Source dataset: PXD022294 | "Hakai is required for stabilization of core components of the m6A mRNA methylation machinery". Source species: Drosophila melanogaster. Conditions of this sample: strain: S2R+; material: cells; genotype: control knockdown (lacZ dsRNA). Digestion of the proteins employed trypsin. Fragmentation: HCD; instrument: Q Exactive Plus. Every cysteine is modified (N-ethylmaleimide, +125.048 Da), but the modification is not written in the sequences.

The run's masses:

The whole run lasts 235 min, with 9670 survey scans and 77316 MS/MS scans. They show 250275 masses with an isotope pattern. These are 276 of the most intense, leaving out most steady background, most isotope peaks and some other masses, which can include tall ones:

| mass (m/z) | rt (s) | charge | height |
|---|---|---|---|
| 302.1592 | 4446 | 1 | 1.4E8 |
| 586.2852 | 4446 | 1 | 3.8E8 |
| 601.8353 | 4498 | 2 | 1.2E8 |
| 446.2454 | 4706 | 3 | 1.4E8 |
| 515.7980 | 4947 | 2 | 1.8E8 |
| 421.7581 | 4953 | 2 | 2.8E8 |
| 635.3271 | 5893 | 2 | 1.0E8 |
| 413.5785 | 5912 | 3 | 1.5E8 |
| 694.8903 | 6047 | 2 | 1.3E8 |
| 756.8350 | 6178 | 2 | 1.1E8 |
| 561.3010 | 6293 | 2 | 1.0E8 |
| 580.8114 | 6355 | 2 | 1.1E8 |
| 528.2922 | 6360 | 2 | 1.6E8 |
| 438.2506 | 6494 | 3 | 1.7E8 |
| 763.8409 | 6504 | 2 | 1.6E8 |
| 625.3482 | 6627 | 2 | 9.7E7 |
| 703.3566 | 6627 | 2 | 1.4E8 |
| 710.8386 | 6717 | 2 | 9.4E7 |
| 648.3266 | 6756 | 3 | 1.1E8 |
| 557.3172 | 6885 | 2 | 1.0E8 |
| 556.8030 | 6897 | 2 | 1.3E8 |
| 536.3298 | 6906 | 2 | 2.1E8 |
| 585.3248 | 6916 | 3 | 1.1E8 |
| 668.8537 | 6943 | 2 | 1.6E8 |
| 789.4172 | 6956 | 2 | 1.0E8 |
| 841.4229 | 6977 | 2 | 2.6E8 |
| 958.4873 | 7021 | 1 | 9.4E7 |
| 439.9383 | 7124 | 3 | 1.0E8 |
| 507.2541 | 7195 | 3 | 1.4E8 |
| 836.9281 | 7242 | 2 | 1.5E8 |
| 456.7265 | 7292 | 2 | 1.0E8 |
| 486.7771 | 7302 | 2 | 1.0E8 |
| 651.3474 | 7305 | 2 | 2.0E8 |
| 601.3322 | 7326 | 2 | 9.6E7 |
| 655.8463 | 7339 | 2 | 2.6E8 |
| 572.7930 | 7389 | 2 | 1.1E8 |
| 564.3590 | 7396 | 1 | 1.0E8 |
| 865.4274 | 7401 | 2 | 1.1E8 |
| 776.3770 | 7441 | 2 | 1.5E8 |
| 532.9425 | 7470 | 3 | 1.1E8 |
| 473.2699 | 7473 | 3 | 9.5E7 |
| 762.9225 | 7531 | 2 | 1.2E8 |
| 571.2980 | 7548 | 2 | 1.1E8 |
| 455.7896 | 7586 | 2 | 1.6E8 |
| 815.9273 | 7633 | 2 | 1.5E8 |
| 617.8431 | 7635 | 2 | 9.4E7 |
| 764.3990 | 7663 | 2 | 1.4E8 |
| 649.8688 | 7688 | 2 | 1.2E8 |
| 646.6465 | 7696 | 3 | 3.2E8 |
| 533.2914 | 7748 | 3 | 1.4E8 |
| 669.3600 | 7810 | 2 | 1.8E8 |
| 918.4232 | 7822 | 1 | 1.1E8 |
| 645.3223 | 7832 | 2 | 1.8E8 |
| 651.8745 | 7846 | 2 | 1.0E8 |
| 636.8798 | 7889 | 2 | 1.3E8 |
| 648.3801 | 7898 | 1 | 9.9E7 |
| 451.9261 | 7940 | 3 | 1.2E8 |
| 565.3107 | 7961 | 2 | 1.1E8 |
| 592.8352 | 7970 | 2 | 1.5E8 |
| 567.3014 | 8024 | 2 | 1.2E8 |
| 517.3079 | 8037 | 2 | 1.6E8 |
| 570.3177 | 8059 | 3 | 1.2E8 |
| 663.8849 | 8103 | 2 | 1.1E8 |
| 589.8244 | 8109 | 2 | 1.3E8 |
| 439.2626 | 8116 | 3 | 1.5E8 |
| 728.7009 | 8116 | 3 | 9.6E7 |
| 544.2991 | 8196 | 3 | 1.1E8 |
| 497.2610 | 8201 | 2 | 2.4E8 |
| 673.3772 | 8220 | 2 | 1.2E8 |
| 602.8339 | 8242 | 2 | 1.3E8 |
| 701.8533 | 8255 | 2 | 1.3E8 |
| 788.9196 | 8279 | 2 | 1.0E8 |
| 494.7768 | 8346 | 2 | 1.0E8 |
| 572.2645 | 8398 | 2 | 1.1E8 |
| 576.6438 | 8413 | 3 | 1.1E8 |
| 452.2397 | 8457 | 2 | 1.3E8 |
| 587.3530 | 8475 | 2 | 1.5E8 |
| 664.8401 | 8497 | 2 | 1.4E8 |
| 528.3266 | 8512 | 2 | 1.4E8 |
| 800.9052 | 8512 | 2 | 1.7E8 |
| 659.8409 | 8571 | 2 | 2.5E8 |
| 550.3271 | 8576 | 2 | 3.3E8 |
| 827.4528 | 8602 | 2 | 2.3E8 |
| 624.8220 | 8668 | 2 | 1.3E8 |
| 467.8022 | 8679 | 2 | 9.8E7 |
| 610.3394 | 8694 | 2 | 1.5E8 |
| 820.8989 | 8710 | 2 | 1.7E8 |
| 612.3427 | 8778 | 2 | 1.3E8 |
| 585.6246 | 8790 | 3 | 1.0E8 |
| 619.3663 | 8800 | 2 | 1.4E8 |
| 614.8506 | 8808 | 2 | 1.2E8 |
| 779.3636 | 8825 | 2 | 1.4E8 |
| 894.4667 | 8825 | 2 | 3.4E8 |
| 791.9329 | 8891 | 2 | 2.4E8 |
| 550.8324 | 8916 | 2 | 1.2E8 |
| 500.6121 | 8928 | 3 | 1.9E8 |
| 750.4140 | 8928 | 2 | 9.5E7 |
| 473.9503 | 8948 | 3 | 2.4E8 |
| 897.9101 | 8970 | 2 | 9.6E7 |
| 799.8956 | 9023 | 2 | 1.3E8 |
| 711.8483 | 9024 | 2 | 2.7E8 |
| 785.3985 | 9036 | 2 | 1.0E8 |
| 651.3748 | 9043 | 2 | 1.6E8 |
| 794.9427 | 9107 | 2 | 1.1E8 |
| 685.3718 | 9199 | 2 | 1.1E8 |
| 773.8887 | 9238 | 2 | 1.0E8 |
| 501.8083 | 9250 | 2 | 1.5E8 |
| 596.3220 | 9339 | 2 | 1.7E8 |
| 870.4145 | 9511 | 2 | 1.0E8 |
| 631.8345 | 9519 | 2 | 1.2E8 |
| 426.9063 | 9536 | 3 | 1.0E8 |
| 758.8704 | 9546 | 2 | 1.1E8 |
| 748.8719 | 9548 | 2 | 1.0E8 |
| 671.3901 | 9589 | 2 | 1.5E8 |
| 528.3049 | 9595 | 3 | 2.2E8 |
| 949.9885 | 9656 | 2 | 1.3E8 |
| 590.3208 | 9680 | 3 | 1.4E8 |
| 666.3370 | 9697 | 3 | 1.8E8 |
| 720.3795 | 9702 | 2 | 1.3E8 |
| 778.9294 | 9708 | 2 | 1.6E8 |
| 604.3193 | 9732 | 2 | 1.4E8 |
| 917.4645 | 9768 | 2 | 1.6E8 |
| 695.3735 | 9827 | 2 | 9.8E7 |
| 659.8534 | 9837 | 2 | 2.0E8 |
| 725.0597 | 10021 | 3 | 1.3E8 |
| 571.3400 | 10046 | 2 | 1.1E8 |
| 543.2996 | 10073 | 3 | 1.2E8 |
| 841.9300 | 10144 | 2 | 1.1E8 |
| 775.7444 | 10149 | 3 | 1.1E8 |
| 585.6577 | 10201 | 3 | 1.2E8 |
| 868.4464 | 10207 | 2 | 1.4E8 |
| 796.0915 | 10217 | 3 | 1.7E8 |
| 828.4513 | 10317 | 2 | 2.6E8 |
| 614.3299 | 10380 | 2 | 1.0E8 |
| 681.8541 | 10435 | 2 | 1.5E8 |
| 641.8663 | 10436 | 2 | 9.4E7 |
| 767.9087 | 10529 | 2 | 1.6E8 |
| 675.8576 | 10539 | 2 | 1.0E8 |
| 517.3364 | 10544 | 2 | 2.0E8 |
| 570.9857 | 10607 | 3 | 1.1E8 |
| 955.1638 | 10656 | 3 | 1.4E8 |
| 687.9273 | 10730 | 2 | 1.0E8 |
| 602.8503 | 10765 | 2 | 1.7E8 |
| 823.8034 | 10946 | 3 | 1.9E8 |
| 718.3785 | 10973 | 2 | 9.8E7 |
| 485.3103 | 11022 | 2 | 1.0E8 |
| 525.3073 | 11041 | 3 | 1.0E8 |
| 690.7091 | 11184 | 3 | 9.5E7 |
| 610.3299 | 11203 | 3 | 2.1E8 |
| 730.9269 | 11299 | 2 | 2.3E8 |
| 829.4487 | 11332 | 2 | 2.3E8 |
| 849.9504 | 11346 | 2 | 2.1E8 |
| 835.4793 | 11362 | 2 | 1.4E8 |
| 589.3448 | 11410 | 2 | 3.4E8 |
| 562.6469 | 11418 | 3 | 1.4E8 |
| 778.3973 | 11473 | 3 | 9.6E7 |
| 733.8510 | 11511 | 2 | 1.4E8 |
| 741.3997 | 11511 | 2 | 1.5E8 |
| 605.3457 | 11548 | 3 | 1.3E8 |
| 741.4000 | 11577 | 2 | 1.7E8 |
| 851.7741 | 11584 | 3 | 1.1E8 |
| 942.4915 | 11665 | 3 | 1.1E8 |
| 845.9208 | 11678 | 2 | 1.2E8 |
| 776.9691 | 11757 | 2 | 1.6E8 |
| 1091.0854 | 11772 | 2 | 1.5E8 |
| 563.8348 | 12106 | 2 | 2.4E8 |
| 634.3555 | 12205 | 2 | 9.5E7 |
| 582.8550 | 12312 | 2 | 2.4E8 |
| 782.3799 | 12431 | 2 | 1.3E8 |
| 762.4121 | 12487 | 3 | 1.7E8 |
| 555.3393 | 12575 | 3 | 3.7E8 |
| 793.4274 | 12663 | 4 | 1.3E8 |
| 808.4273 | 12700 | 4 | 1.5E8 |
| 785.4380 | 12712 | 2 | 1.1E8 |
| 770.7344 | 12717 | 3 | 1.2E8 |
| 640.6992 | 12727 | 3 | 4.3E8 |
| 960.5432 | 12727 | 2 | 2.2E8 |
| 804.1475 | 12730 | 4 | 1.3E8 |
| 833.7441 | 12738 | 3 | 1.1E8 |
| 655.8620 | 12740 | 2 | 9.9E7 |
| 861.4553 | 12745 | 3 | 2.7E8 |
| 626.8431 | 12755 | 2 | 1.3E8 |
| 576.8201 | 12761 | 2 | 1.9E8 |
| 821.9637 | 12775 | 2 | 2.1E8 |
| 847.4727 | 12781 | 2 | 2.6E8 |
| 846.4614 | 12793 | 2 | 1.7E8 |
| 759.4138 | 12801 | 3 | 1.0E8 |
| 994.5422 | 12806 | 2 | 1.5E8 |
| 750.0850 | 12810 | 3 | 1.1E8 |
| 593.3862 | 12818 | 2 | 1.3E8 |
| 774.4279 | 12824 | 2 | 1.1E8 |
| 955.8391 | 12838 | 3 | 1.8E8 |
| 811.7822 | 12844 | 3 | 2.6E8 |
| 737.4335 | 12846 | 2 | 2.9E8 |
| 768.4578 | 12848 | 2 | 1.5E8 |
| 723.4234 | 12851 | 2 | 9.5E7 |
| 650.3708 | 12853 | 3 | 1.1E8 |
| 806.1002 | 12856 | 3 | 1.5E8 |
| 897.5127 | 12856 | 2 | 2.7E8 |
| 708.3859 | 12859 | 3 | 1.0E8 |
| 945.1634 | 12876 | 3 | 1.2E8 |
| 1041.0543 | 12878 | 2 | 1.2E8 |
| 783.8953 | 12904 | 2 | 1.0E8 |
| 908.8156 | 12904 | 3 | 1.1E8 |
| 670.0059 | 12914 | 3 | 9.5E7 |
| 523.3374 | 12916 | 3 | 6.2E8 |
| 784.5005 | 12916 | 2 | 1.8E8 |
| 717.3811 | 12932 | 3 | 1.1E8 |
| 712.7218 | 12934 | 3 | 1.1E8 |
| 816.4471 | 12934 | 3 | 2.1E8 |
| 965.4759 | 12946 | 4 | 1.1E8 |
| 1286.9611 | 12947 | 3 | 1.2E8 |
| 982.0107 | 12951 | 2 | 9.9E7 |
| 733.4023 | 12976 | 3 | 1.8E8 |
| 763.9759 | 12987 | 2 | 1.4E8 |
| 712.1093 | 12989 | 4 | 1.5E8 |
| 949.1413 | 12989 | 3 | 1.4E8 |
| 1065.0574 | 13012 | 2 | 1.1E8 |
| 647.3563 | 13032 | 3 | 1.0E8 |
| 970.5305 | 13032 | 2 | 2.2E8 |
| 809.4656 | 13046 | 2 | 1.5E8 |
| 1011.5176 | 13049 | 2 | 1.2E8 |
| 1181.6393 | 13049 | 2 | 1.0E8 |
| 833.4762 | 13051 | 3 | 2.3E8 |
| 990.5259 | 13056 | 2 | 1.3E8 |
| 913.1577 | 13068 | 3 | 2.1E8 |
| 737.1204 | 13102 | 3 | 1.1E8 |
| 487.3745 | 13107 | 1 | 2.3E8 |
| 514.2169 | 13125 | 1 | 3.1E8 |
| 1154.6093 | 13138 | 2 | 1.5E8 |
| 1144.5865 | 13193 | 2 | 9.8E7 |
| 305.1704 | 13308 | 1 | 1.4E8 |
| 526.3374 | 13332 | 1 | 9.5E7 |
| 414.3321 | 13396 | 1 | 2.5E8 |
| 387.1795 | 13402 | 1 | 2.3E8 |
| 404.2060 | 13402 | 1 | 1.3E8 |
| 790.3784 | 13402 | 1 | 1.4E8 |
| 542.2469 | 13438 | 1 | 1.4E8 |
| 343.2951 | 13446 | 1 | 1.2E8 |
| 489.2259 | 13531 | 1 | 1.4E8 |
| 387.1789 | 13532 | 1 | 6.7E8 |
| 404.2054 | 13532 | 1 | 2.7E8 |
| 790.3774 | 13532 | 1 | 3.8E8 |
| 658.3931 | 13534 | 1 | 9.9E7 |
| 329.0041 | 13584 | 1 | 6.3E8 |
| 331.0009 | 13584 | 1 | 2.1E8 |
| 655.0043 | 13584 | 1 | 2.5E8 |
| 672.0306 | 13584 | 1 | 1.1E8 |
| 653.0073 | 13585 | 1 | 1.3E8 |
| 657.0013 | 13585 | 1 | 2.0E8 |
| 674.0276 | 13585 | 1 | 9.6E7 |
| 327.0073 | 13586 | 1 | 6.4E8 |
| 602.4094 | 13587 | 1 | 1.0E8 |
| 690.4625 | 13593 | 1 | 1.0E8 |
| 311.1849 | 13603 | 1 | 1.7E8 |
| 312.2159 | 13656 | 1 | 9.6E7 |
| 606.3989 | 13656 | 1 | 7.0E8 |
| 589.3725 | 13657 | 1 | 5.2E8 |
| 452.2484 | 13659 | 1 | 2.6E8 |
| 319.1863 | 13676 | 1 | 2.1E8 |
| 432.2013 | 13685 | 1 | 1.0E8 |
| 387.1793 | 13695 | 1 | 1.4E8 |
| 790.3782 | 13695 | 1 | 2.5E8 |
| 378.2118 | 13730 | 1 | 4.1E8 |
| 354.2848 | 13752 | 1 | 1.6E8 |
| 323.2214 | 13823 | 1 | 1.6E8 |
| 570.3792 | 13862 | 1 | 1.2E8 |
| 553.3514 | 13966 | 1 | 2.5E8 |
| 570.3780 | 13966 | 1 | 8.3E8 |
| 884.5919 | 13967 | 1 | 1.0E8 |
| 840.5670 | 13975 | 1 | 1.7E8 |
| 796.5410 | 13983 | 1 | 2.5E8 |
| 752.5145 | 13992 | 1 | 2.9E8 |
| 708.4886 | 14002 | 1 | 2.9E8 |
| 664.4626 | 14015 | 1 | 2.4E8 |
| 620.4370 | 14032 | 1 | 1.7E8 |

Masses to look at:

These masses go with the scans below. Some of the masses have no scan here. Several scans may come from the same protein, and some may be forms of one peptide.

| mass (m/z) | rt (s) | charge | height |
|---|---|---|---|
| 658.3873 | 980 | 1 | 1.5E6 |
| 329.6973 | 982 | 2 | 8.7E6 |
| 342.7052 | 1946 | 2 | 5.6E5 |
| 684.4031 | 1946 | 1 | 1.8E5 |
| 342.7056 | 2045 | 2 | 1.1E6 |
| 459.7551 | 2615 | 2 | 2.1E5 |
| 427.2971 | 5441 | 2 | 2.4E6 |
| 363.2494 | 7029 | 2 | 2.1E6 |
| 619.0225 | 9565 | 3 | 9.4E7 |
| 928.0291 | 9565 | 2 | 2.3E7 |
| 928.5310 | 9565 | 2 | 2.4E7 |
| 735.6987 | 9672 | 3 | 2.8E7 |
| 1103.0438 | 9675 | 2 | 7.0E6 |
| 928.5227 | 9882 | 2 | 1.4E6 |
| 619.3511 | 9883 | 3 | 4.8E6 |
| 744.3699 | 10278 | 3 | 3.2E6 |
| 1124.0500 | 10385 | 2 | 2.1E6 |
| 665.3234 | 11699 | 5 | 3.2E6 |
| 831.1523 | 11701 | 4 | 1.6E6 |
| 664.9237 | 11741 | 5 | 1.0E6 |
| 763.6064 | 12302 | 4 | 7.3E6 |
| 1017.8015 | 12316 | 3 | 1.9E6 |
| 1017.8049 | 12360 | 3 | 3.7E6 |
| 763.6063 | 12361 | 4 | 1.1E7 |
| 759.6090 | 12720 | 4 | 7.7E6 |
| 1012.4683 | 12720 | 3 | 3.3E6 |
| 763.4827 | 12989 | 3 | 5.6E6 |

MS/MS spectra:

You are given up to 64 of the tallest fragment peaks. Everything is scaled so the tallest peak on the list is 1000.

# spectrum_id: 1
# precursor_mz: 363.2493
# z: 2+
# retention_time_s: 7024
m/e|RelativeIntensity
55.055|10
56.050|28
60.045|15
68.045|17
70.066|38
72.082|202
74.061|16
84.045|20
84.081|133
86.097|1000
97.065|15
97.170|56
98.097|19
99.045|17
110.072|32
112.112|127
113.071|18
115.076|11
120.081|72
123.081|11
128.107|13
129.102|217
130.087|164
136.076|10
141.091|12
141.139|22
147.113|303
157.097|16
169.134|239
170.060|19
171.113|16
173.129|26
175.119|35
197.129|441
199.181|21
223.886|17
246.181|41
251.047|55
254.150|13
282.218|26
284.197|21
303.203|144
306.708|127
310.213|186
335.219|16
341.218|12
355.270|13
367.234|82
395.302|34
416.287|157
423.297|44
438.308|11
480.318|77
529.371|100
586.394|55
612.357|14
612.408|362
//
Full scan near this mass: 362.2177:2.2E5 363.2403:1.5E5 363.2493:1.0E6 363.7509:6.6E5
Sequence: (+26)-LGLIGVK, fairly high
Labelled peaks:
72.082  immonium V
84.081  immonium K-NH3
86.097  immonium L/I
112.112  a1
129.102  y1-H2O
130.087  y1-NH3
147.113  y1
157.097  int. GV
169.134  a2
171.113  int. GL
197.129  b2
246.181  y2
282.218  a3
284.197  int. GLI
303.203  y3
310.213  b3
341.218  int. GLIG
395.302  a4
416.287  y4
423.297  b4
480.318  b5
529.371  y5
586.394  y6

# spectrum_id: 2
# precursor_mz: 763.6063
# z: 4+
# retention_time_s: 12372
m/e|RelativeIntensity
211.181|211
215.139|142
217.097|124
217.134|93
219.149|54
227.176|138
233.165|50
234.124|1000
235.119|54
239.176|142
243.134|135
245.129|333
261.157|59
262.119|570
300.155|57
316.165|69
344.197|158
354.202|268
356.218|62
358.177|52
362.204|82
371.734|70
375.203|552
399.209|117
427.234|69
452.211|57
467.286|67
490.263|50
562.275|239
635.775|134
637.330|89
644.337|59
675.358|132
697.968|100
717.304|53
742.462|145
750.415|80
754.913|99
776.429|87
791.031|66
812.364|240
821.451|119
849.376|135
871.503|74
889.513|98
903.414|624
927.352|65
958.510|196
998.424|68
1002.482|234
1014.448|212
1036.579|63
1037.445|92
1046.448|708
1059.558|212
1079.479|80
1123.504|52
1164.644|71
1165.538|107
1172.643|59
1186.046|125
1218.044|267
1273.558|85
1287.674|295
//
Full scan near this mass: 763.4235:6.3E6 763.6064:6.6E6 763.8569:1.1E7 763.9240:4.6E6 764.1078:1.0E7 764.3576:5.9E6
Sequence: NFIIEPFVPHTDAEEM(ox)YVCIYSHR, fairly high
Labelled peaks:
215.139  int. IE-CO
217.134  int. PF-CO
227.176  int. II
234.124  a2
235.119  int. PH
243.134  int. IE
245.129  int. PF
262.119  b2
344.197  int. PFV
356.218  int. IIE
358.177  b3-NH3
375.203  b3
399.209  y3
452.211  y6^2
562.275  y4
675.358  y5
697.968  y16^3
812.364  y19^3
903.414  y6
1002.482  y7
1014.448  y16-CH4SO^2
1037.445  y16-H2O^2
1046.448  y16^2
1165.538  y8
1186.046  y19-CH4SO^2
1218.044  y19^2
1273.558  y20-H2O^2

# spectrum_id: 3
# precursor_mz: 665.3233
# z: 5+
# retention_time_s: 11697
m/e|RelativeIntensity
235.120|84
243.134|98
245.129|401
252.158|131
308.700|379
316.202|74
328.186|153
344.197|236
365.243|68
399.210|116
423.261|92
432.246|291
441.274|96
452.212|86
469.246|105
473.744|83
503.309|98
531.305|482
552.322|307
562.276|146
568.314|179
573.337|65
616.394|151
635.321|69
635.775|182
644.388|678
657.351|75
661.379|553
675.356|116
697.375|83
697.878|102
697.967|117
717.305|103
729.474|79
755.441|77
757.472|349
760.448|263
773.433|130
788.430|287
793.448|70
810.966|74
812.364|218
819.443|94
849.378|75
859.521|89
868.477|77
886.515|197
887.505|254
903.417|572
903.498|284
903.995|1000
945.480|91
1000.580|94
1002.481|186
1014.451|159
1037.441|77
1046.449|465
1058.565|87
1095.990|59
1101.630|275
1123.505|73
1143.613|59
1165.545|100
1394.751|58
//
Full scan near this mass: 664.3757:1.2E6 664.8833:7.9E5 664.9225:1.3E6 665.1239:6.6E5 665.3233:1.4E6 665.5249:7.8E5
Sequence: LRNFIIEPFVPHTDAEEM(ox)YVCIYSHR selected as M+2, fairly high
Labelled peaks:
344.197  int. PFV
399.210  y3
452.212  y6^2
503.309  a4
531.305  b4
562.276  y4
616.394  a5
644.388  b5
657.351  y5-H2O
675.356  y5
697.967  y16^3
729.474  a6
757.472  b6
812.364  y19^3
886.515  b7
903.417  y6
1002.481  y7
1014.451  y16-CH4SO^2
1037.441  y16-H2O^2
1046.449  y16^2
1095.990  y17^2
1165.545  y8

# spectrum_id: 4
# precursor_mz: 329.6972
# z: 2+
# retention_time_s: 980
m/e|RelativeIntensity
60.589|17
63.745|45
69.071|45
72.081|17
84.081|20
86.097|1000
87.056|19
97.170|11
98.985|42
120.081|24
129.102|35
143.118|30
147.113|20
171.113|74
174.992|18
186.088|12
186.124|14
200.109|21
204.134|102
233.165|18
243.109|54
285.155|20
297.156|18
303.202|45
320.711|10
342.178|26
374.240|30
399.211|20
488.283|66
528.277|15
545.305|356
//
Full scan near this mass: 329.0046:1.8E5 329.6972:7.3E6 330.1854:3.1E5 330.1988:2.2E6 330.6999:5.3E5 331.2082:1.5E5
Sequence: IGNAVGK, high
Labelled peaks:
72.081  immonium V
84.081  immonium K-NH3
86.097  immonium L/I
87.056  immonium N
129.102  y1-H2O
143.118  a2
147.113  y1
171.113  b2
186.088  int. NA
186.124  y2-H2O
204.134  y2
243.109  int. GNA
285.155  b3
303.202  y3
342.178  int. GNAV
374.240  y4
488.283  y5
528.277  y6-NH3
545.305  y6

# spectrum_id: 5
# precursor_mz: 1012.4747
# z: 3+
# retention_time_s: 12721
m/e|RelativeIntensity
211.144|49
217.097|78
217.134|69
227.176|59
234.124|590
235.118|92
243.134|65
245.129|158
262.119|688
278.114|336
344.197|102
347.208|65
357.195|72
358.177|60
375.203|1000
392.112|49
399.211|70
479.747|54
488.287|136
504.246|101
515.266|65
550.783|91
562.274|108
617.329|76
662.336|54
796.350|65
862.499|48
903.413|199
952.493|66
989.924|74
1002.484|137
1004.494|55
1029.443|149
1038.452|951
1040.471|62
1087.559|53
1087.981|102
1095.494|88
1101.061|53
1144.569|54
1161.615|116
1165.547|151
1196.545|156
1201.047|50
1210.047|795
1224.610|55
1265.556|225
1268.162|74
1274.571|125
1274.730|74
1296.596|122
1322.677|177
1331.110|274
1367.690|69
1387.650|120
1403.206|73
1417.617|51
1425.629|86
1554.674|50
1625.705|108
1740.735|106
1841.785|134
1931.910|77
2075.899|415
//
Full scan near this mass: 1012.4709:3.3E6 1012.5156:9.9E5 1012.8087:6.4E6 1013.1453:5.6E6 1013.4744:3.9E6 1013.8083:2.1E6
Against scan 2, the neutral mass is about 15.99 Da lighter. Shared peaks include scan 2's b2, b3, y3, y4, y6, y7 and y8. Shifted by that mass, divided by the ion's charge: scan 2's y16^2 to 1038.452, y19^2 to 1210.047.
Sequence: NFIIEPFVPHTDAEEMYVCIYSHR, high
Labelled peaks:
217.134  int. PF-CO
227.176  int. II
234.124  a2
235.118  int. PH
243.134  int. IE
245.129  int. PF
262.119  b2
344.197  int. PFV
347.208  a3
357.195  b3-H2O
358.177  b3-NH3
375.203  b3
399.211  y3
488.287  b4
562.274  y4
617.329  b5
903.413  y6
989.924  y15^2
1002.484  y7
1029.443  y16-H2O^2
1038.452  y16^2
1087.981  y17^2
1165.547  y8
1201.047  y19-H2O^2
1210.047  y19^2
1265.556  y20-H2O^2
1274.571  y20^2
1296.596  y9
1331.110  y21^2
1387.650  y22^2
1425.629  y10
1554.674  y11
1625.705  y12
1740.735  y13
1841.785  y14
2075.899  y16

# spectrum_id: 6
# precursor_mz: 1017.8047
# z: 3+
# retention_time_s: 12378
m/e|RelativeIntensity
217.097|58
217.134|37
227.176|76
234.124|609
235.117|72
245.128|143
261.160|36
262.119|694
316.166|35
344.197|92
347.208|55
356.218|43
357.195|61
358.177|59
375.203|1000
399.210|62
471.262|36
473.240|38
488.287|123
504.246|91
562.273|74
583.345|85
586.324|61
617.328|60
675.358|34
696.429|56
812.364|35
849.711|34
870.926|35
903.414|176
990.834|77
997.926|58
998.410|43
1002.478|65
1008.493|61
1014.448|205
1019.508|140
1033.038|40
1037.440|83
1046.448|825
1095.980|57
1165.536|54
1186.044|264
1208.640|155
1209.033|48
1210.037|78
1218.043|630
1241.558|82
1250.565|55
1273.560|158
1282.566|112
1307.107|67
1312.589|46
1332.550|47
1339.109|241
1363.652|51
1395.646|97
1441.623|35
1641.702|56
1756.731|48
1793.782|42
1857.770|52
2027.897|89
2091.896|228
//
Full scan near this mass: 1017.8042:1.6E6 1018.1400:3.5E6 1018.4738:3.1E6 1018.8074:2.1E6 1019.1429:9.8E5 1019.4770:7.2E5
The same neutral mass as scan 2, in a different charge state and at about the same time. Shared peaks include that scan's y3, y4, y5, y6, y7, y8, y16^2 and y19^2.
Sequence: NFIIEPFVPHTDAEEM(ox)YVCIYSHR, high
Labelled peaks:
217.134  int. PF-CO
227.176  int. II
234.124  a2
235.117  int. PH
245.128  int. PF
261.160  int. FI
262.119  b2
344.197  int. PFV
347.208  a3
356.218  int. IIE
357.195  b3-H2O
358.177  b3-NH3
375.203  b3
399.210  y3
471.262  b4-NH3
473.240  int. EPFV
488.287  b4
562.273  y4
617.328  b5
675.358  y5
903.414  y6
997.926  y15^2
1002.478  y7
1014.448  y16-CH4SO^2
1037.440  y16-H2O^2
1046.448  y16^2
1095.980  y17^2
1165.536  y8
1186.044  y19-CH4SO^2
1209.033  y19-H2O^2
1218.043  y19^2
1250.565  y20-CH4SO^2
1273.560  y20-H2O^2
1282.566  y20^2
1307.107  y21-CH4SO^2
1312.589  y9
1339.109  y21^2
1363.652  y22-CH4SO^2
1395.646  y22^2
1441.623  y10
1641.702  y12
1756.731  y13
1793.782  y14-CH4SO
1857.770  y14
2027.897  y16-CH4SO
2091.896  y16

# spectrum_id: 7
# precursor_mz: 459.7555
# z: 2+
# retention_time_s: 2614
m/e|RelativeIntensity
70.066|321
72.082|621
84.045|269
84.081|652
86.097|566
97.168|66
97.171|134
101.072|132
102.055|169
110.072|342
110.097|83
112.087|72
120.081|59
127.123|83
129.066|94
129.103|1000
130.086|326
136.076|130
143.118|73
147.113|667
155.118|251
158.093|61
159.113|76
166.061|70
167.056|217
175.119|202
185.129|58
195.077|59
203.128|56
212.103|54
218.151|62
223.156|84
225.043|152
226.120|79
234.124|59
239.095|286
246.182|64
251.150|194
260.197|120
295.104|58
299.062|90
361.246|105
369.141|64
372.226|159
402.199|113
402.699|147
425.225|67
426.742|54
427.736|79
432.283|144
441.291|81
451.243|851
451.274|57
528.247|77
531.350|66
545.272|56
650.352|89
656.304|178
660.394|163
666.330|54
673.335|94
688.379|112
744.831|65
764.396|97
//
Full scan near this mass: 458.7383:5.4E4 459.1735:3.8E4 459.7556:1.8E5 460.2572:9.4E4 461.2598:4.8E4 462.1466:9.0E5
Sequence: (+26)-KNFEQVK, fairly high
Labelled peaks:
72.082  immonium V
84.045  immonium E-H2O
84.081  immonium K-NH3
101.072  immonium Q
102.055  immonium E
120.081  immonium F
127.123  a1
129.103  y1-H2O
130.086  y1-NH3
147.113  y1
155.118  b1
246.182  y2
251.150  b2-H2O
451.243  p-NH3^2
528.247  b4-NH3
545.272  b4
650.352  y5
656.304  b5-NH3
673.335  b5
764.396  y6

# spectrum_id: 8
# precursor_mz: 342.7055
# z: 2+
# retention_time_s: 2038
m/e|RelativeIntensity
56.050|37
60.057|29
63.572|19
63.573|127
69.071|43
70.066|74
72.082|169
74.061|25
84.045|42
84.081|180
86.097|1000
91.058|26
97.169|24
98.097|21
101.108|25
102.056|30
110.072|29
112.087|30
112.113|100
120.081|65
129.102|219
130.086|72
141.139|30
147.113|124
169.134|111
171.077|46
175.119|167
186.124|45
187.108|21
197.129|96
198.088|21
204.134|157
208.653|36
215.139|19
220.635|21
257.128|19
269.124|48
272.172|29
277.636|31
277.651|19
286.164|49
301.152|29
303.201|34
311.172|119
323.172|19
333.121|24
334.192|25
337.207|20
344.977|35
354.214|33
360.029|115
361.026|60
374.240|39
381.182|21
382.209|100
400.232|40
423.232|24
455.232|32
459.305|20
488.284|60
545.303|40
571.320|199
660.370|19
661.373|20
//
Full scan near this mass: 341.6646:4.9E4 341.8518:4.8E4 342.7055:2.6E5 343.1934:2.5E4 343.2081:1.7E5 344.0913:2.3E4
Against scan 4, this peptide measures about 26.02 Da heavier. The peaks in common include that scan's y1, y2, y3, y4, y5 and y6. Shifted by that mass: scan 4's b2 to 197.129, b3 to 311.172.
Sequence: (+26)-IGNAVGK, medium
Labelled peaks:
72.082  immonium V
84.081  immonium K-NH3
86.097  immonium L/I
101.108  immonium K
112.113  a1
129.102  y1-H2O
130.086  y1-NH3
147.113  y1
169.134  a2
186.124  y2-H2O
187.108  y2-NH3
197.129  b2
204.134  y2
303.201  y3
311.172  b3
334.192  p-NH3^2
354.214  a4
374.240  y4
382.209  b4
488.284  y5
545.303  y6

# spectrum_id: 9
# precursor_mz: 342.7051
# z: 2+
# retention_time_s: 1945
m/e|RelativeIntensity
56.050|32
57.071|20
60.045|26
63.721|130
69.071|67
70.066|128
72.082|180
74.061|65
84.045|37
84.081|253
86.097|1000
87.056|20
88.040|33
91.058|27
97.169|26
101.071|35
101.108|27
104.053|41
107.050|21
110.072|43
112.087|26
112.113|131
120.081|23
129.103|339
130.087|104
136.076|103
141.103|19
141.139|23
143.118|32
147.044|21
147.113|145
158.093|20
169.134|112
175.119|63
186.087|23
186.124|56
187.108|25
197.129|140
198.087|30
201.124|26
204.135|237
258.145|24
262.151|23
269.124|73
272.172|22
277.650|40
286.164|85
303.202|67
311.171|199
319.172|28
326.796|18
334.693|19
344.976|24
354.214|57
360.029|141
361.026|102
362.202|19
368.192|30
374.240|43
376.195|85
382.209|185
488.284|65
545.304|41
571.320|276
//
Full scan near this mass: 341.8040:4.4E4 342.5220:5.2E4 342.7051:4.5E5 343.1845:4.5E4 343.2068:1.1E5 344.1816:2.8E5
Compared with scan 4, this peptide measures about 26.02 Da heavier. Recurring here: scan 4's y1, y2, y3, y4, y5 and y6. Moved by the same mass: that scan's b2 to 197.129, b3 to 311.171.
Sequence: (+26)-IGNAVGK, fairly high
Labelled peaks:
72.082  immonium V
84.081  immonium K-NH3
86.097  immonium L/I
87.056  immonium N
101.108  immonium K
112.113  a1
129.103  y1-H2O
130.087  y1-NH3
147.113  y1
158.093  int. NA-CO
169.134  a2
186.087  int. NA
186.124  y2-H2O
187.108  y2-NH3
197.129  b2
204.135  y2
303.202  y3
311.171  b3
354.214  a4
374.240  y4
382.209  b4
488.284  y5
545.304  y6

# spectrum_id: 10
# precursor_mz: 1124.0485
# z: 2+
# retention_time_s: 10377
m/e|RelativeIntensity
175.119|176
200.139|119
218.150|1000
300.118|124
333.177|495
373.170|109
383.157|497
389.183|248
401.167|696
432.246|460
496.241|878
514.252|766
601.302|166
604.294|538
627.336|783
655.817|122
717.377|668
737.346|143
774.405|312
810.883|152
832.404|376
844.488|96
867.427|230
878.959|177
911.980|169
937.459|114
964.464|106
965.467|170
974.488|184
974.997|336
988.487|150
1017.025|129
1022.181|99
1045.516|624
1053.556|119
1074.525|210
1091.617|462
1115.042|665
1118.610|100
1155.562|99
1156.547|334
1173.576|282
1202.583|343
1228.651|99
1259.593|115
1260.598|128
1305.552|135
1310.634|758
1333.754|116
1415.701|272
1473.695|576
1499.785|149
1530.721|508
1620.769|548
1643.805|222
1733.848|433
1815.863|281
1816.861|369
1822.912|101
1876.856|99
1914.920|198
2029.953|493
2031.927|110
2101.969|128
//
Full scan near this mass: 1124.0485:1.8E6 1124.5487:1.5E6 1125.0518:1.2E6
Sequence: (ac)-AADTILFYHQGGVDIGDVDAK, medium
Labelled peaks:
200.139  y2-H2O
218.150  y2
300.118  b3
333.177  y3
373.170  a4
383.157  b4-H2O
401.167  b4
432.246  y4
496.241  b5-H2O
514.252  b5
604.294  y6
627.336  b6
655.817  y13^2
717.377  y7
737.346  y14^2
774.405  b7
810.883  y15^2
832.404  y8
867.427  y16^2
937.459  b8
974.488  y18^2
974.997  y18^2+i
988.487  y10
1045.516  y11
1074.525  b9
1115.042  p-H2O^2
1155.562  y12-H2O
1156.547  y12-NH3
1173.576  y12
1202.583  b10
1259.593  b11
1260.598  b11+i
1310.634  y13
1415.701  b13
1473.695  y14
1530.721  b14
1620.769  y15
1643.805  b15
1733.848  y16
1815.863  b17
1816.861  b17+i
1914.920  b18
2029.953  b19

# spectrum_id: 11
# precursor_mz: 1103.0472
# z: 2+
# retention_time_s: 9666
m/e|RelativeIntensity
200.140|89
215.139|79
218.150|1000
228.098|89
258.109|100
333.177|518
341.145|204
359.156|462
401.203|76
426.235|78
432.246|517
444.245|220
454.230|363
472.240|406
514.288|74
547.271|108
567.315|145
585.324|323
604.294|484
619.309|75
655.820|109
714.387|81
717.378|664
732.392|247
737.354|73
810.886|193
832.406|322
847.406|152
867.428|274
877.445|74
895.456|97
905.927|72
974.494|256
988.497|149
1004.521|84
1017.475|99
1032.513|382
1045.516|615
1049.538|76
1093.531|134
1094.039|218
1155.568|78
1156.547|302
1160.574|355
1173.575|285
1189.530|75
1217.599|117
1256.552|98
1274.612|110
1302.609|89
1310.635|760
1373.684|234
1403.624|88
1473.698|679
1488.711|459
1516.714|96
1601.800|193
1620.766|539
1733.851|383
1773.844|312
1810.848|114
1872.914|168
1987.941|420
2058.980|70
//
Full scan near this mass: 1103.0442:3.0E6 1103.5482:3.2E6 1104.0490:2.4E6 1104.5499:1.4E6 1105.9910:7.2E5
Sequence: AADTILFYHQGGVDIGDVDAK, high
Labelled peaks:
200.140  y2-H2O
215.139  int. TI
218.150  y2
258.109  b3
333.177  y3
341.145  b4-H2O
359.156  b4
401.203  int. ADTI
432.246  y4
444.245  a5
454.230  b5-H2O
472.240  b5
547.271  y5
567.315  b6-H2O
585.324  b6
604.294  y6
655.820  y13^2
714.387  b7-H2O
717.378  y7
732.392  b7
737.354  y14^2
810.886  y15^2
832.406  y8
867.428  y16^2
877.445  b8-H2O
895.456  b8
974.494  y18^2
988.497  y10
1004.521  a9
1032.513  b9
1045.516  y11
1094.039  p-H2O^2
1155.568  y12-H2O
1156.547  y12-NH3
1160.574  b10
1173.575  y12
1217.599  b11
1274.612  b12
1310.635  y13
1373.684  b13
1473.698  y14
1488.711  b14
1601.800  b15
1620.766  y15
1733.851  y16
1773.844  b17
1872.914  b18
1987.941  b19
2058.980  b20

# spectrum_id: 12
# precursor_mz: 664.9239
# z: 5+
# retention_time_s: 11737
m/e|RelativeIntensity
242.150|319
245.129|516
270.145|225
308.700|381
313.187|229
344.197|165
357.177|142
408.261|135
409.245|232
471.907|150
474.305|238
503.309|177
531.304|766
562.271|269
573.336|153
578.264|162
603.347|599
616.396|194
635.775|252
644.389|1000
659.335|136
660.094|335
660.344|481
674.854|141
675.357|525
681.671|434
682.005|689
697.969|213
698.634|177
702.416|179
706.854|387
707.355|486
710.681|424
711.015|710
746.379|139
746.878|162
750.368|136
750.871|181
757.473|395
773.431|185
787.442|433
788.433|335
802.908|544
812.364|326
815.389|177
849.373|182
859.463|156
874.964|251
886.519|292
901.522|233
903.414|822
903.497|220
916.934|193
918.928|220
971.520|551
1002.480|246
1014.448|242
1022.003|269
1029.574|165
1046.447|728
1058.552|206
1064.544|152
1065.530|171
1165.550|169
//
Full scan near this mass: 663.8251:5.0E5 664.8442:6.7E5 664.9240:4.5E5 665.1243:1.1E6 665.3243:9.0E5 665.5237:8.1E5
Against scan 2, this peptide measures about 269.19 Da heavier. The peaks in common include scan 2's y4, y5, y6, y7, y8, y16^2, y16^3 and y19^3. Shifted by that mass: scan 2's b2 to 531.304 (b4 here), b3 to 644.389 (b5 here).
Sequence: LRNFIIEPFVPHTDAEEM(ox)YVCIYSHR, fairly high
Labelled peaks:
344.197  int. PFV
503.309  a4
531.304  b4
562.271  y4
616.396  a5
644.389  b5
675.357  y5
697.969  y16^3
757.473  b6
812.364  y19^3
886.519  b7
903.414  y6
1002.480  y7
1014.448  y16-CH4SO^2
1046.447  y16^2
1165.550  y8

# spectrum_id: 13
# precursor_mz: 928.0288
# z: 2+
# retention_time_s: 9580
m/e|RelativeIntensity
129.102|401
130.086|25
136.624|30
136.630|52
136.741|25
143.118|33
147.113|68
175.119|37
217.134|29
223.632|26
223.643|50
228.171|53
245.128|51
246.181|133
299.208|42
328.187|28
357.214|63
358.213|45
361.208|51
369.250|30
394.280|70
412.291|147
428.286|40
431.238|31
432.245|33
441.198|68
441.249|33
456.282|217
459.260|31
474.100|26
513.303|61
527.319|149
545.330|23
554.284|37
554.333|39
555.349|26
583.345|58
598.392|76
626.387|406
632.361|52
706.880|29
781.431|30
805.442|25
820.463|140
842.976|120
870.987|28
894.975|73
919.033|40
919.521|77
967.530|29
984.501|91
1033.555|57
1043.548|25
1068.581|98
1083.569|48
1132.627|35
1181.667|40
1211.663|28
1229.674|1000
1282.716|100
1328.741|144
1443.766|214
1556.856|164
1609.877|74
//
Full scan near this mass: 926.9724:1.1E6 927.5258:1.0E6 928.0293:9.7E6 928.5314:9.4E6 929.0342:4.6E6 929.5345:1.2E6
Sequence: AVKLDVPVNSSLSLADVK, high
Labelled peaks:
129.102  y1-H2O
130.086  y1-NH3
143.118  a2
147.113  y1
228.171  y2-H2O
246.181  y2
299.208  b3
328.187  int. LDV
357.214  int. KLD
361.208  y3
394.280  b4-H2O
412.291  b4
432.245  y4
456.282  int. VKLD
527.319  b5
545.330  y5
598.392  a6
626.387  b6
632.361  y6
805.442  b16^2
842.976  y16^2
919.033  p-H2O^2
1033.555  y10
1132.627  y11
1211.663  y12-H2O
1229.674  y12
1328.741  y13
1443.766  y14
1556.856  y15
1609.877  b16

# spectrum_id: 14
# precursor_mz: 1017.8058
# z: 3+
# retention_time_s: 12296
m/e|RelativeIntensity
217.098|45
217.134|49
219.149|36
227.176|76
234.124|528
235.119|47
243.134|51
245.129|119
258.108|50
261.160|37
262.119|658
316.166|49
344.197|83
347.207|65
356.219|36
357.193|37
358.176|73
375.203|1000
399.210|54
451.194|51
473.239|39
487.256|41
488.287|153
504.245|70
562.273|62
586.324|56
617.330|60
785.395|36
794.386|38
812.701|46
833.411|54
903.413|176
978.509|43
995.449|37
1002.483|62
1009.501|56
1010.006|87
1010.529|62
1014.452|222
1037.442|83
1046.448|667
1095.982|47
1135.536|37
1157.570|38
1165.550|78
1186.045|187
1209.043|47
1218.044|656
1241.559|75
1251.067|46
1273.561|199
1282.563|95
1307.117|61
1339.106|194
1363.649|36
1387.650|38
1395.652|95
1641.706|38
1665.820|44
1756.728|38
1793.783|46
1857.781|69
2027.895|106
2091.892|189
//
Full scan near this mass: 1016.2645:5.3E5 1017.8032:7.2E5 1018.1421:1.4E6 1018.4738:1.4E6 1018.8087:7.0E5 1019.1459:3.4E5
Same neutral mass as scan 2, in a different charge state. The peaks in common include that scan's b3, y3, y4, y6, y7, y8, y16^2 and y19^2.
Sequence: NFIIEPFVPHTDAEEM(ox)YVCIYSHR, high
Labelled peaks:
217.134  int. PF-CO
227.176  int. II
234.124  a2
235.119  int. PH
243.134  int. IE
245.129  int. PF
261.160  int. FI
262.119  b2
344.197  int. PFV
347.207  a3
356.219  int. IIE
357.193  b3-H2O
358.176  b3-NH3
375.203  b3
399.210  y3
451.194  int. PHTD
473.239  int. EPFV
487.256  int. IEPF
488.287  b4
562.273  y4
617.330  b5
903.413  y6
1002.483  y7
1014.452  y16-CH4SO^2
1037.442  y16-H2O^2
1046.448  y16^2
1095.982  y17^2
1165.550  y8
1186.045  y19-CH4SO^2
1209.043  y19-H2O^2
1218.044  y19^2
1273.561  y20-H2O^2
1282.563  y20^2
1307.117  y21-CH4SO^2
1339.106  y21^2
1363.649  y22-CH4SO^2
1395.652  y22^2
1641.706  y12
1756.728  y13
1793.783  y14-CH4SO
1857.781  y14
2027.895  y16-CH4SO
2091.892  y16

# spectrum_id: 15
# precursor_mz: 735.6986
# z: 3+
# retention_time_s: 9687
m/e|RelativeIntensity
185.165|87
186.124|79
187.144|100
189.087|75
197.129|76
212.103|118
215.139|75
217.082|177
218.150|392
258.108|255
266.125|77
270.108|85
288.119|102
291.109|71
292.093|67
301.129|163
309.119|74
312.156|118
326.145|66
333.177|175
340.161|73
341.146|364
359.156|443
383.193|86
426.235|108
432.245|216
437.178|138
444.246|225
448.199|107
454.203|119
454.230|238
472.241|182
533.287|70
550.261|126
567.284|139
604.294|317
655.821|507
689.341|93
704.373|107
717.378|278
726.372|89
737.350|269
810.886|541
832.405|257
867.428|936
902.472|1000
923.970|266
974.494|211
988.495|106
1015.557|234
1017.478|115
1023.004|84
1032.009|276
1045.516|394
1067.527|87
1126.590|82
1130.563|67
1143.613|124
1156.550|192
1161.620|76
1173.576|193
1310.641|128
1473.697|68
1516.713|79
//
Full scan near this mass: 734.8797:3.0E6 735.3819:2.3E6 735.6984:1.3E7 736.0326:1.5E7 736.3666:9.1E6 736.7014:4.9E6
The same neutral mass as scan 11, at another charge and at about the same time. Shared peaks include scan 11's y12, y13, y13^2, y14, y14^2, y15^2, y16^2 and y18^2.
Sequence: AADTILFYHQGGVDIGDVDAK, high
Labelled peaks:
187.144  int. TI-CO
189.087  int. DT-CO
197.129  int. TI-H2O
215.139  int. TI
217.082  int. DT
218.150  y2
258.108  b3
266.125  int. HQ
270.108  int. ADT-H2O
288.119  int. ADT
301.129  int. YH
333.177  y3
341.146  b4-H2O
359.156  b4
432.245  y4
444.246  a5
448.199  int. FYH
454.230  b5-H2O
472.241  b5
604.294  y6
655.821  y13^2
717.378  y7
737.350  y14^2
810.886  y15^2
832.405  y8
867.428  y16^2
923.970  y17^2
974.494  y18^2
988.495  y10
1023.004  y19-H2O^2
1032.009  y19^2
1045.516  y11
1067.527  y20^2
1156.550  y12-NH3
1173.576  y12
1310.641  y13
1473.697  y14

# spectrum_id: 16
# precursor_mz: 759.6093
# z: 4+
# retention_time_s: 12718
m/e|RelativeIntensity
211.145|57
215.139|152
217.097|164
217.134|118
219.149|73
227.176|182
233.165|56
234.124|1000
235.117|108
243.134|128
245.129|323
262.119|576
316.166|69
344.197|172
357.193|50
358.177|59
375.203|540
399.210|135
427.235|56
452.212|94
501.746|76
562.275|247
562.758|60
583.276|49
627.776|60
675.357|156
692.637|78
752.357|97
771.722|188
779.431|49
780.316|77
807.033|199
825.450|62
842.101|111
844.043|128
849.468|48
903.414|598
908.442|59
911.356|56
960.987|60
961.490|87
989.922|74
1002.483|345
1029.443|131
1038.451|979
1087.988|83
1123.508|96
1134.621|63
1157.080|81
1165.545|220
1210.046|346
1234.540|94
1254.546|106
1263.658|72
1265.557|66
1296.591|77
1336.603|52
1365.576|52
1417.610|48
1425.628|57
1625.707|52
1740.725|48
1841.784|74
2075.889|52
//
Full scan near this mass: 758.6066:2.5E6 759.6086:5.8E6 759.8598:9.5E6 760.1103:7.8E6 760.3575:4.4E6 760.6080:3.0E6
Same neutral mass as scan 5, at another charge and at about the same time. The peaks in common include that scan's y12, y13, y14, y15^2, y16, y16^2, y17^2 and y19^2.
Sequence: NFIIEPFVPHTDAEEMYVCIYSHR, high
Labelled peaks:
215.139  int. IE-CO
217.134  int. PF-CO
227.176  int. II
234.124  a2
235.117  int. PH
243.134  int. IE
245.129  int. PF
262.119  b2
344.197  int. PFV
357.193  b3-H2O
358.177  b3-NH3
375.203  b3
399.210  y3
452.212  y6^2
501.746  y7^2
562.275  y4
583.276  y8^2
675.357  y5
692.637  y16^3
807.033  y19^3
903.414  y6
989.922  y15^2
1002.483  y7
1029.443  y16-H2O^2
1038.451  y16^2
1087.988  y17^2
1165.545  y8
1210.046  y19^2
1265.557  y20-H2O^2
1296.591  y9
1425.628  y10
1625.707  y12
1740.725  y13
1841.784  y14
2075.889  y16

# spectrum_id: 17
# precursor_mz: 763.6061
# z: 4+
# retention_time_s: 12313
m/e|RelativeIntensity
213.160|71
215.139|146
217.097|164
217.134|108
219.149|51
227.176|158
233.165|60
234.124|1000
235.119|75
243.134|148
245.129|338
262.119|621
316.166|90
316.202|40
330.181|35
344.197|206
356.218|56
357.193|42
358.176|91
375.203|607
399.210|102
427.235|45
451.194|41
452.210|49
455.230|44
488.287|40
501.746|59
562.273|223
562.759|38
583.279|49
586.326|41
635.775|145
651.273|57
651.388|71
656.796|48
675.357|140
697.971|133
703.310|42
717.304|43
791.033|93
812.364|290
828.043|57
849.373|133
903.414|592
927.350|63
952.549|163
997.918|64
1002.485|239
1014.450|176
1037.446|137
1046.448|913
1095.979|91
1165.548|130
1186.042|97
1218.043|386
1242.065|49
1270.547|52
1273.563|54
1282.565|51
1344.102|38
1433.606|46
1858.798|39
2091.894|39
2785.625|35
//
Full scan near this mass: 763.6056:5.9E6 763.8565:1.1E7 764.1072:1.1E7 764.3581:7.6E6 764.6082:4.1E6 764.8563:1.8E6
Same neutral mass as scan 14, at another charge and at about the same time. Recurring here: scan 14's y6, y7, y8, y16, y16^2, y17^2, y19^2 and y20^2.
Sequence: NFIIEPFVPHTDAEEM(ox)YVCIYSHR, high
Labelled peaks:
215.139  int. IE-CO
217.134  int. PF-CO
227.176  int. II
234.124  a2
235.119  int. PH
243.134  int. IE
245.129  int. PF
262.119  b2
344.197  int. PFV
356.218  int. IIE
357.193  b3-H2O
358.176  b3-NH3
375.203  b3
399.210  y3
451.194  int. PHTD
452.210  y6^2
488.287  b4
501.746  y7^2
562.273  y4
583.279  y8^2
651.273  int. PHTDAE
656.796  y9^2
675.357  y5
697.971  y16^3
812.364  y19^3
903.414  y6
997.918  y15^2
1002.485  y7
1014.450  y16-CH4SO^2
1037.446  y16-H2O^2
1046.448  y16^2
1095.979  y17^2
1165.548  y8
1186.042  y19-CH4SO^2
1218.043  y19^2
1273.563  y20-H2O^2
1282.565  y20^2
2091.894  y16

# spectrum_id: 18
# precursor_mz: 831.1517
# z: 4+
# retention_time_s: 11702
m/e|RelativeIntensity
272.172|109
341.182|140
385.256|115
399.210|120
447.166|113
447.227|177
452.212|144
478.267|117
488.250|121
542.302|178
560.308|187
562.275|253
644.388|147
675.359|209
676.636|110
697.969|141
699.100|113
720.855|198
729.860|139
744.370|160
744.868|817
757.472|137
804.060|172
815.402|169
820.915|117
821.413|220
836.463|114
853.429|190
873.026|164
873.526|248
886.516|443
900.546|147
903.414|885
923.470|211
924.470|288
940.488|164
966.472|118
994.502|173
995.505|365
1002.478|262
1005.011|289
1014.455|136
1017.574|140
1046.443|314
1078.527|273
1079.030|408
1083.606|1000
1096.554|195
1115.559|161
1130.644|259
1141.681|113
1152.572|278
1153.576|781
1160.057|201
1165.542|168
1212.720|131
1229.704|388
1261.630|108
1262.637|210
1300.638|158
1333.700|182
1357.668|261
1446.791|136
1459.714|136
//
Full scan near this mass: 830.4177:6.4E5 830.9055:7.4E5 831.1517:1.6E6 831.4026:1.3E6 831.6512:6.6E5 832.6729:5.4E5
Sequence: LRNFIIEPFVPHTDAEEM(ox)YVCIYSHR selected as M+1, high
Labelled peaks:
399.210  y3
452.212  y6^2
562.275  y4
644.388  b5
675.359  y5
697.969  y16^3
757.472  b6
886.516  b7
903.414  y6
940.488  b16^2
1002.478  y7
1005.011  b17^2
1014.455  y16-CH4SO^2
1046.443  y16^2
1078.527  b18^2
1079.030  b18^2+i
1130.644  b9
1160.057  b19^2
1165.542  y8
1229.704  b10
1446.791  b12-NH3

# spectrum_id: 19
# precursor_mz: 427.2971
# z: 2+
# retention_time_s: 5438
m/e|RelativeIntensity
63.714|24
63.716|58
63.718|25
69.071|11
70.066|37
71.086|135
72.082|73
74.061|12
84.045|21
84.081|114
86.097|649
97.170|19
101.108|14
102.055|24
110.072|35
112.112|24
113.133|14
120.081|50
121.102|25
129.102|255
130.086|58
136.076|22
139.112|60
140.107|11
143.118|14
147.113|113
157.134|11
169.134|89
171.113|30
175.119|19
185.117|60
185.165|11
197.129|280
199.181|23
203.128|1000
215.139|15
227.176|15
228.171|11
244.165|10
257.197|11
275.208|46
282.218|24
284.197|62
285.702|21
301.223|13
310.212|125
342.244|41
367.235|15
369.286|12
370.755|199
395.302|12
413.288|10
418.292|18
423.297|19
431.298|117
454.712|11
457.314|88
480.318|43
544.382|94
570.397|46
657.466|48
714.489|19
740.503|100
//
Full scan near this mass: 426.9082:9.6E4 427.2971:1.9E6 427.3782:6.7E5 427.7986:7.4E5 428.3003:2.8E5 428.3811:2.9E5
Relative to scan 1, the neutral mass is about 128.10 Da heavier. The peaks in common include scan 1's b2, b3, b4, b5 and y1. Moved by the same mass: scan 1's y3 to 431.298 (y4 here), y4 to 544.382 (y5 here), y5 to 657.466 (y6 here), y6 to 714.489 (y7 here).
Sequence: (+26)-LGLIGVKK, medium
Labelled peaks:
72.082  immonium V
84.081  immonium K-NH3
86.097  immonium L/I
101.108  immonium K
112.112  a1
129.102  y1-H2O
130.086  y1-NH3
140.107  b1
147.113  y1
169.134  a2
197.129  b2
257.197  y2-H2O
275.208  y2
282.218  a3
284.197  int. GLI
310.212  b3
395.302  a4
413.288  y4-H2O
418.292  p-H2O^2
423.297  b4
431.298  y4
480.318  b5
544.382  y5
657.466  y6
714.489  y7

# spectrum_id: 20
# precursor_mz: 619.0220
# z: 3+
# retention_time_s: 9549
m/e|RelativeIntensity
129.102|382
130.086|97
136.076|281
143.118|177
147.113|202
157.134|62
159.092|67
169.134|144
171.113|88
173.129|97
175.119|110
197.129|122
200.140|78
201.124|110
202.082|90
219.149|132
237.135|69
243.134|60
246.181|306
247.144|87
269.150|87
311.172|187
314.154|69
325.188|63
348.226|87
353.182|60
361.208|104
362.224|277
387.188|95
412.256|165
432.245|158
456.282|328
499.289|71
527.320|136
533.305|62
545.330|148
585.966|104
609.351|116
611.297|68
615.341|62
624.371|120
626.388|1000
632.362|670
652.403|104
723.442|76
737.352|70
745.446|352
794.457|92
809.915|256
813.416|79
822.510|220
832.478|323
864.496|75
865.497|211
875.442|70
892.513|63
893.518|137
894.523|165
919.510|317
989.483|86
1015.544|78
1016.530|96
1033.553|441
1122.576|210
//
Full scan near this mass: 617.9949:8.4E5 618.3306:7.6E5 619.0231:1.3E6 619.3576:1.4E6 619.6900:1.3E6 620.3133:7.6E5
Same neutral mass as scan 13, at another charge. Shared peaks include that scan's b6, y1, y2, y3, y4, y5, y6 and y10.
Sequence: AVKLDVPVNSSLSLADVK, high
Labelled peaks:
129.102  y1-H2O
130.086  y1-NH3
143.118  a2
147.113  y1
169.134  int. VP-CO
171.113  b2
173.129  int. SL-CO
197.129  int. VP
201.124  int. SL
202.082  int. NS
246.181  y2
311.172  int. PVN
361.208  y3
362.224  b7^2
387.188  int. SLAD
432.245  y4
456.282  int. VKLD
527.320  b5
545.330  y5
615.341  y12^2
626.388  b6
632.362  y6
723.442  b7
745.446  y7
822.510  b8
832.478  y8
892.513  y17^2
919.510  y9
1015.544  y10-H2O
1016.530  y10-NH3
1033.553  y10

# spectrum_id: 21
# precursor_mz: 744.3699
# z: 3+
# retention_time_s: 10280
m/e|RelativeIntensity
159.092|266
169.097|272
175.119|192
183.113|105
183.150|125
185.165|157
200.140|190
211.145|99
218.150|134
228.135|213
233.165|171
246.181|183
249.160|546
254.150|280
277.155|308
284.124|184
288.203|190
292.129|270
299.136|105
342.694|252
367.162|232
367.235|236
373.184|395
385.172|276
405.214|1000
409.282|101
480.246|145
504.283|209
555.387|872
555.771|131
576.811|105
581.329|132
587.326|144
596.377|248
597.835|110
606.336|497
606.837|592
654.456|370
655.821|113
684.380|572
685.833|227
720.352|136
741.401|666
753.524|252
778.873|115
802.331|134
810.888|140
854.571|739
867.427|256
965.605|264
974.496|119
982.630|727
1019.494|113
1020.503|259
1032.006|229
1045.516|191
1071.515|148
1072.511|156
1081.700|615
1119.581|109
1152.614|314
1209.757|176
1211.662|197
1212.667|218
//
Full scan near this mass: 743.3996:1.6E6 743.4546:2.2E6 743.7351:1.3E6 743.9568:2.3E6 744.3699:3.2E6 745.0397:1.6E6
Sequence: (+26)-AADTILFYHQGGVDIGDVDAK, very low
Labelled peaks:
169.097  b2
200.140  y2-H2O
218.150  y2
284.124  b3
367.162  b4-H2O
385.172  b4
480.246  b5-H2O
655.821  y13^2
810.888  y15^2
867.427  y16^2
974.496  y18^2
1032.006  y19^2
1045.516  y11

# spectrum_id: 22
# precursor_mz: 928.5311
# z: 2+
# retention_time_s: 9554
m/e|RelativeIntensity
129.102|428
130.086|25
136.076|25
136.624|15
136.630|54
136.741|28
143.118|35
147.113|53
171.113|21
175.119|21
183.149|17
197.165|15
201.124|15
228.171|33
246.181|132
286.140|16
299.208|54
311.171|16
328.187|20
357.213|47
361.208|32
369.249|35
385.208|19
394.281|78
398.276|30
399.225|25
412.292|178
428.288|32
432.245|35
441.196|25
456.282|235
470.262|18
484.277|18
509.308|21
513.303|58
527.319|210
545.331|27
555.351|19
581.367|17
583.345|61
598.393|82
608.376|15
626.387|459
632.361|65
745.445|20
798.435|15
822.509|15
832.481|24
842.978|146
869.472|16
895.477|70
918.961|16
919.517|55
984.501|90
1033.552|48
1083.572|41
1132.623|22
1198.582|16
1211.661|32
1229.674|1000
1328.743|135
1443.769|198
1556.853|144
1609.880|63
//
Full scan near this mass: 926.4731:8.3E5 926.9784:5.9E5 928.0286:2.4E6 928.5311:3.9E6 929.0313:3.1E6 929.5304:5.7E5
Sequence: AVKLDVPVNSSLSLADVK selected as M+1, high
Labelled peaks:
129.102  y1-H2O
130.086  y1-NH3
143.118  a2
147.113  y1
171.113  b2
201.124  int. SL
228.171  y2-H2O
246.181  y2
286.140  int. ADV
299.208  b3
311.171  int. PVN
328.187  int. LDV
357.213  int. KLD
361.208  y3
394.281  b4-H2O
399.225  int. LADV
412.292  b4
432.245  y4
456.282  int. VKLD
509.308  b5-H2O
527.319  b5
545.331  y5
598.393  a6
608.376  b6-H2O
626.387  b6
632.361  y6
745.445  y7
822.509  b8
832.481  y8
842.978  y16^2
919.517  y9
1033.552  y10
1132.623  y11
1211.661  y12-H2O
1229.674  y12
1328.743  y13
1443.769  y14
1556.853  y15
1609.880  b16

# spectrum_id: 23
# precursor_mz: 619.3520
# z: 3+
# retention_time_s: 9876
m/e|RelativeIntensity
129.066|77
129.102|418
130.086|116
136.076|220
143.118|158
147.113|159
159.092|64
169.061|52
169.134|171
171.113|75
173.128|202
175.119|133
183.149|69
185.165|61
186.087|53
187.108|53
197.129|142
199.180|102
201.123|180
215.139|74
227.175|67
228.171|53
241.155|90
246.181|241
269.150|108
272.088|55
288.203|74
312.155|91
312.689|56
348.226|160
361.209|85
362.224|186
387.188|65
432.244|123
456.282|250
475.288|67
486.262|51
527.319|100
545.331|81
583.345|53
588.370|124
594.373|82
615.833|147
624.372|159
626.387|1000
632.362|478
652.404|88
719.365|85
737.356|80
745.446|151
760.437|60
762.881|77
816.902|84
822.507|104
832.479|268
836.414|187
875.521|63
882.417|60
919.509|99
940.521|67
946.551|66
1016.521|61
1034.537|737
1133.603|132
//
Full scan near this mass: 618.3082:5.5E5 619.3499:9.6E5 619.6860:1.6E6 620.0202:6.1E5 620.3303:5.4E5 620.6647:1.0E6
Compared with scan 20, this peptide measures about 0.99 Da heavier. Shared peaks include that scan's y2, y3, y4, y5, y6, y7, y8 and y9. Shifted by that mass, divided by the ion's charge: scan 20's y10 to 1034.537, y12^2 to 615.833.
Sequence: AVKLDVPVN(deam)SSLSLADVK, high
Labelled peaks:
129.102  y1-H2O
130.086  y1-NH3
143.118  a2
147.113  y1
169.134  int. VP-CO
171.113  b2
173.128  int. SL-CO
197.129  int. VP
201.123  int. SL
228.171  y2-H2O
246.181  y2
312.155  int. DVP
361.209  y3
362.224  b7^2
387.188  int. SLAD
432.244  y4
456.282  int. VKLD
527.319  b5
545.331  y5
615.833  y12^2
626.387  b6
632.362  y6
745.446  y7
822.507  b8
832.479  y8
919.509  y9
1016.521  y10-H2O
1034.537  y10
1133.603  y11

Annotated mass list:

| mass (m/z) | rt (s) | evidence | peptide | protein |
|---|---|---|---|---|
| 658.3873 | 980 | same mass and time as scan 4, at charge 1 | IGNAVGK | Acly |
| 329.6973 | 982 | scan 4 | IGNAVGK | Acly |
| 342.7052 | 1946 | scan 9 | (+26)-IGNAVGK | Acly |
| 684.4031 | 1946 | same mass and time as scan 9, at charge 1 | (+26)-IGNAVGK | Acly |
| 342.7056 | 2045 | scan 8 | (+26)-IGNAVGK (uncertain) | Acly, if the peptide is right |
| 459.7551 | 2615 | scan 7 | (+26)-KNFEQVK | Acly |
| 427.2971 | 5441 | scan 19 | (+26)-LGLIGVKK (uncertain) | Acly, if the peptide is right |
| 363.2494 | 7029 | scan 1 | (+26)-LGLIGVK | Acly |
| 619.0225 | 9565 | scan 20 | AVKLDVPVNSSLSLADVK | Acly |
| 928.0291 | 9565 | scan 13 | AVKLDVPVNSSLSLADVK | Acly |
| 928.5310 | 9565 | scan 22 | AVKLDVPVNSSLSLADVK selected as M+1 | Acly |
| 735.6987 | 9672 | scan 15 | AADTILFYHQGGVDIGDVDAK | Acly |
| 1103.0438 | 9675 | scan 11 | AADTILFYHQGGVDIGDVDAK | Acly |
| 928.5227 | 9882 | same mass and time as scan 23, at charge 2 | AVKLDVPVN(deam)SSLSLADVK | Acly |
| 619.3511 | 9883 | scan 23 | AVKLDVPVN(deam)SSLSLADVK | Acly |
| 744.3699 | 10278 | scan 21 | (+26)-AADTILFYHQGGVDIGDVDAK (only a guess) | Acly, if the peptide is right |
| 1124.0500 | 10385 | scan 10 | (ac)-AADTILFYHQGGVDIGDVDAK (uncertain) | Acly, if the peptide is right |
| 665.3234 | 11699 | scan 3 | LRNFIIEPFVPHTDAEEM(ox)YVCIYSHR selected as M+2 | Acly |
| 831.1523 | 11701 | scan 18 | LRNFIIEPFVPHTDAEEM(ox)YVCIYSHR selected as M+1 | Acly |
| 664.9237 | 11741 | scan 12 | LRNFIIEPFVPHTDAEEM(ox)YVCIYSHR | Acly |
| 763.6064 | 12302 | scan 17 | NFIIEPFVPHTDAEEM(ox)YVCIYSHR | Acly |
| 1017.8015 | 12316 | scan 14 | NFIIEPFVPHTDAEEM(ox)YVCIYSHR | Acly |
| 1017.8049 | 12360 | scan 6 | NFIIEPFVPHTDAEEM(ox)YVCIYSHR | Acly |
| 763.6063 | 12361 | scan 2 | NFIIEPFVPHTDAEEM(ox)YVCIYSHR | Acly |
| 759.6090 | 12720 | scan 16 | NFIIEPFVPHTDAEEMYVCIYSHR | Acly |
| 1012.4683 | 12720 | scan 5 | NFIIEPFVPHTDAEEMYVCIYSHR | Acly |
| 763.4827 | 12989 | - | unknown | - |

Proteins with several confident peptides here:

- Scans 1, 2, 3, 4, 5, 6, 7, 9, 11, 12, 13, 14, 15, 16, 17, 18, 20, 22 and 23: 7 peptides of ATP-citrate synthase (Acly, Q7KN85). These scans cover residues 69-82 and 95-166 of its 1112 residues. Scans 8, 10, 19 and 21 may belong here too.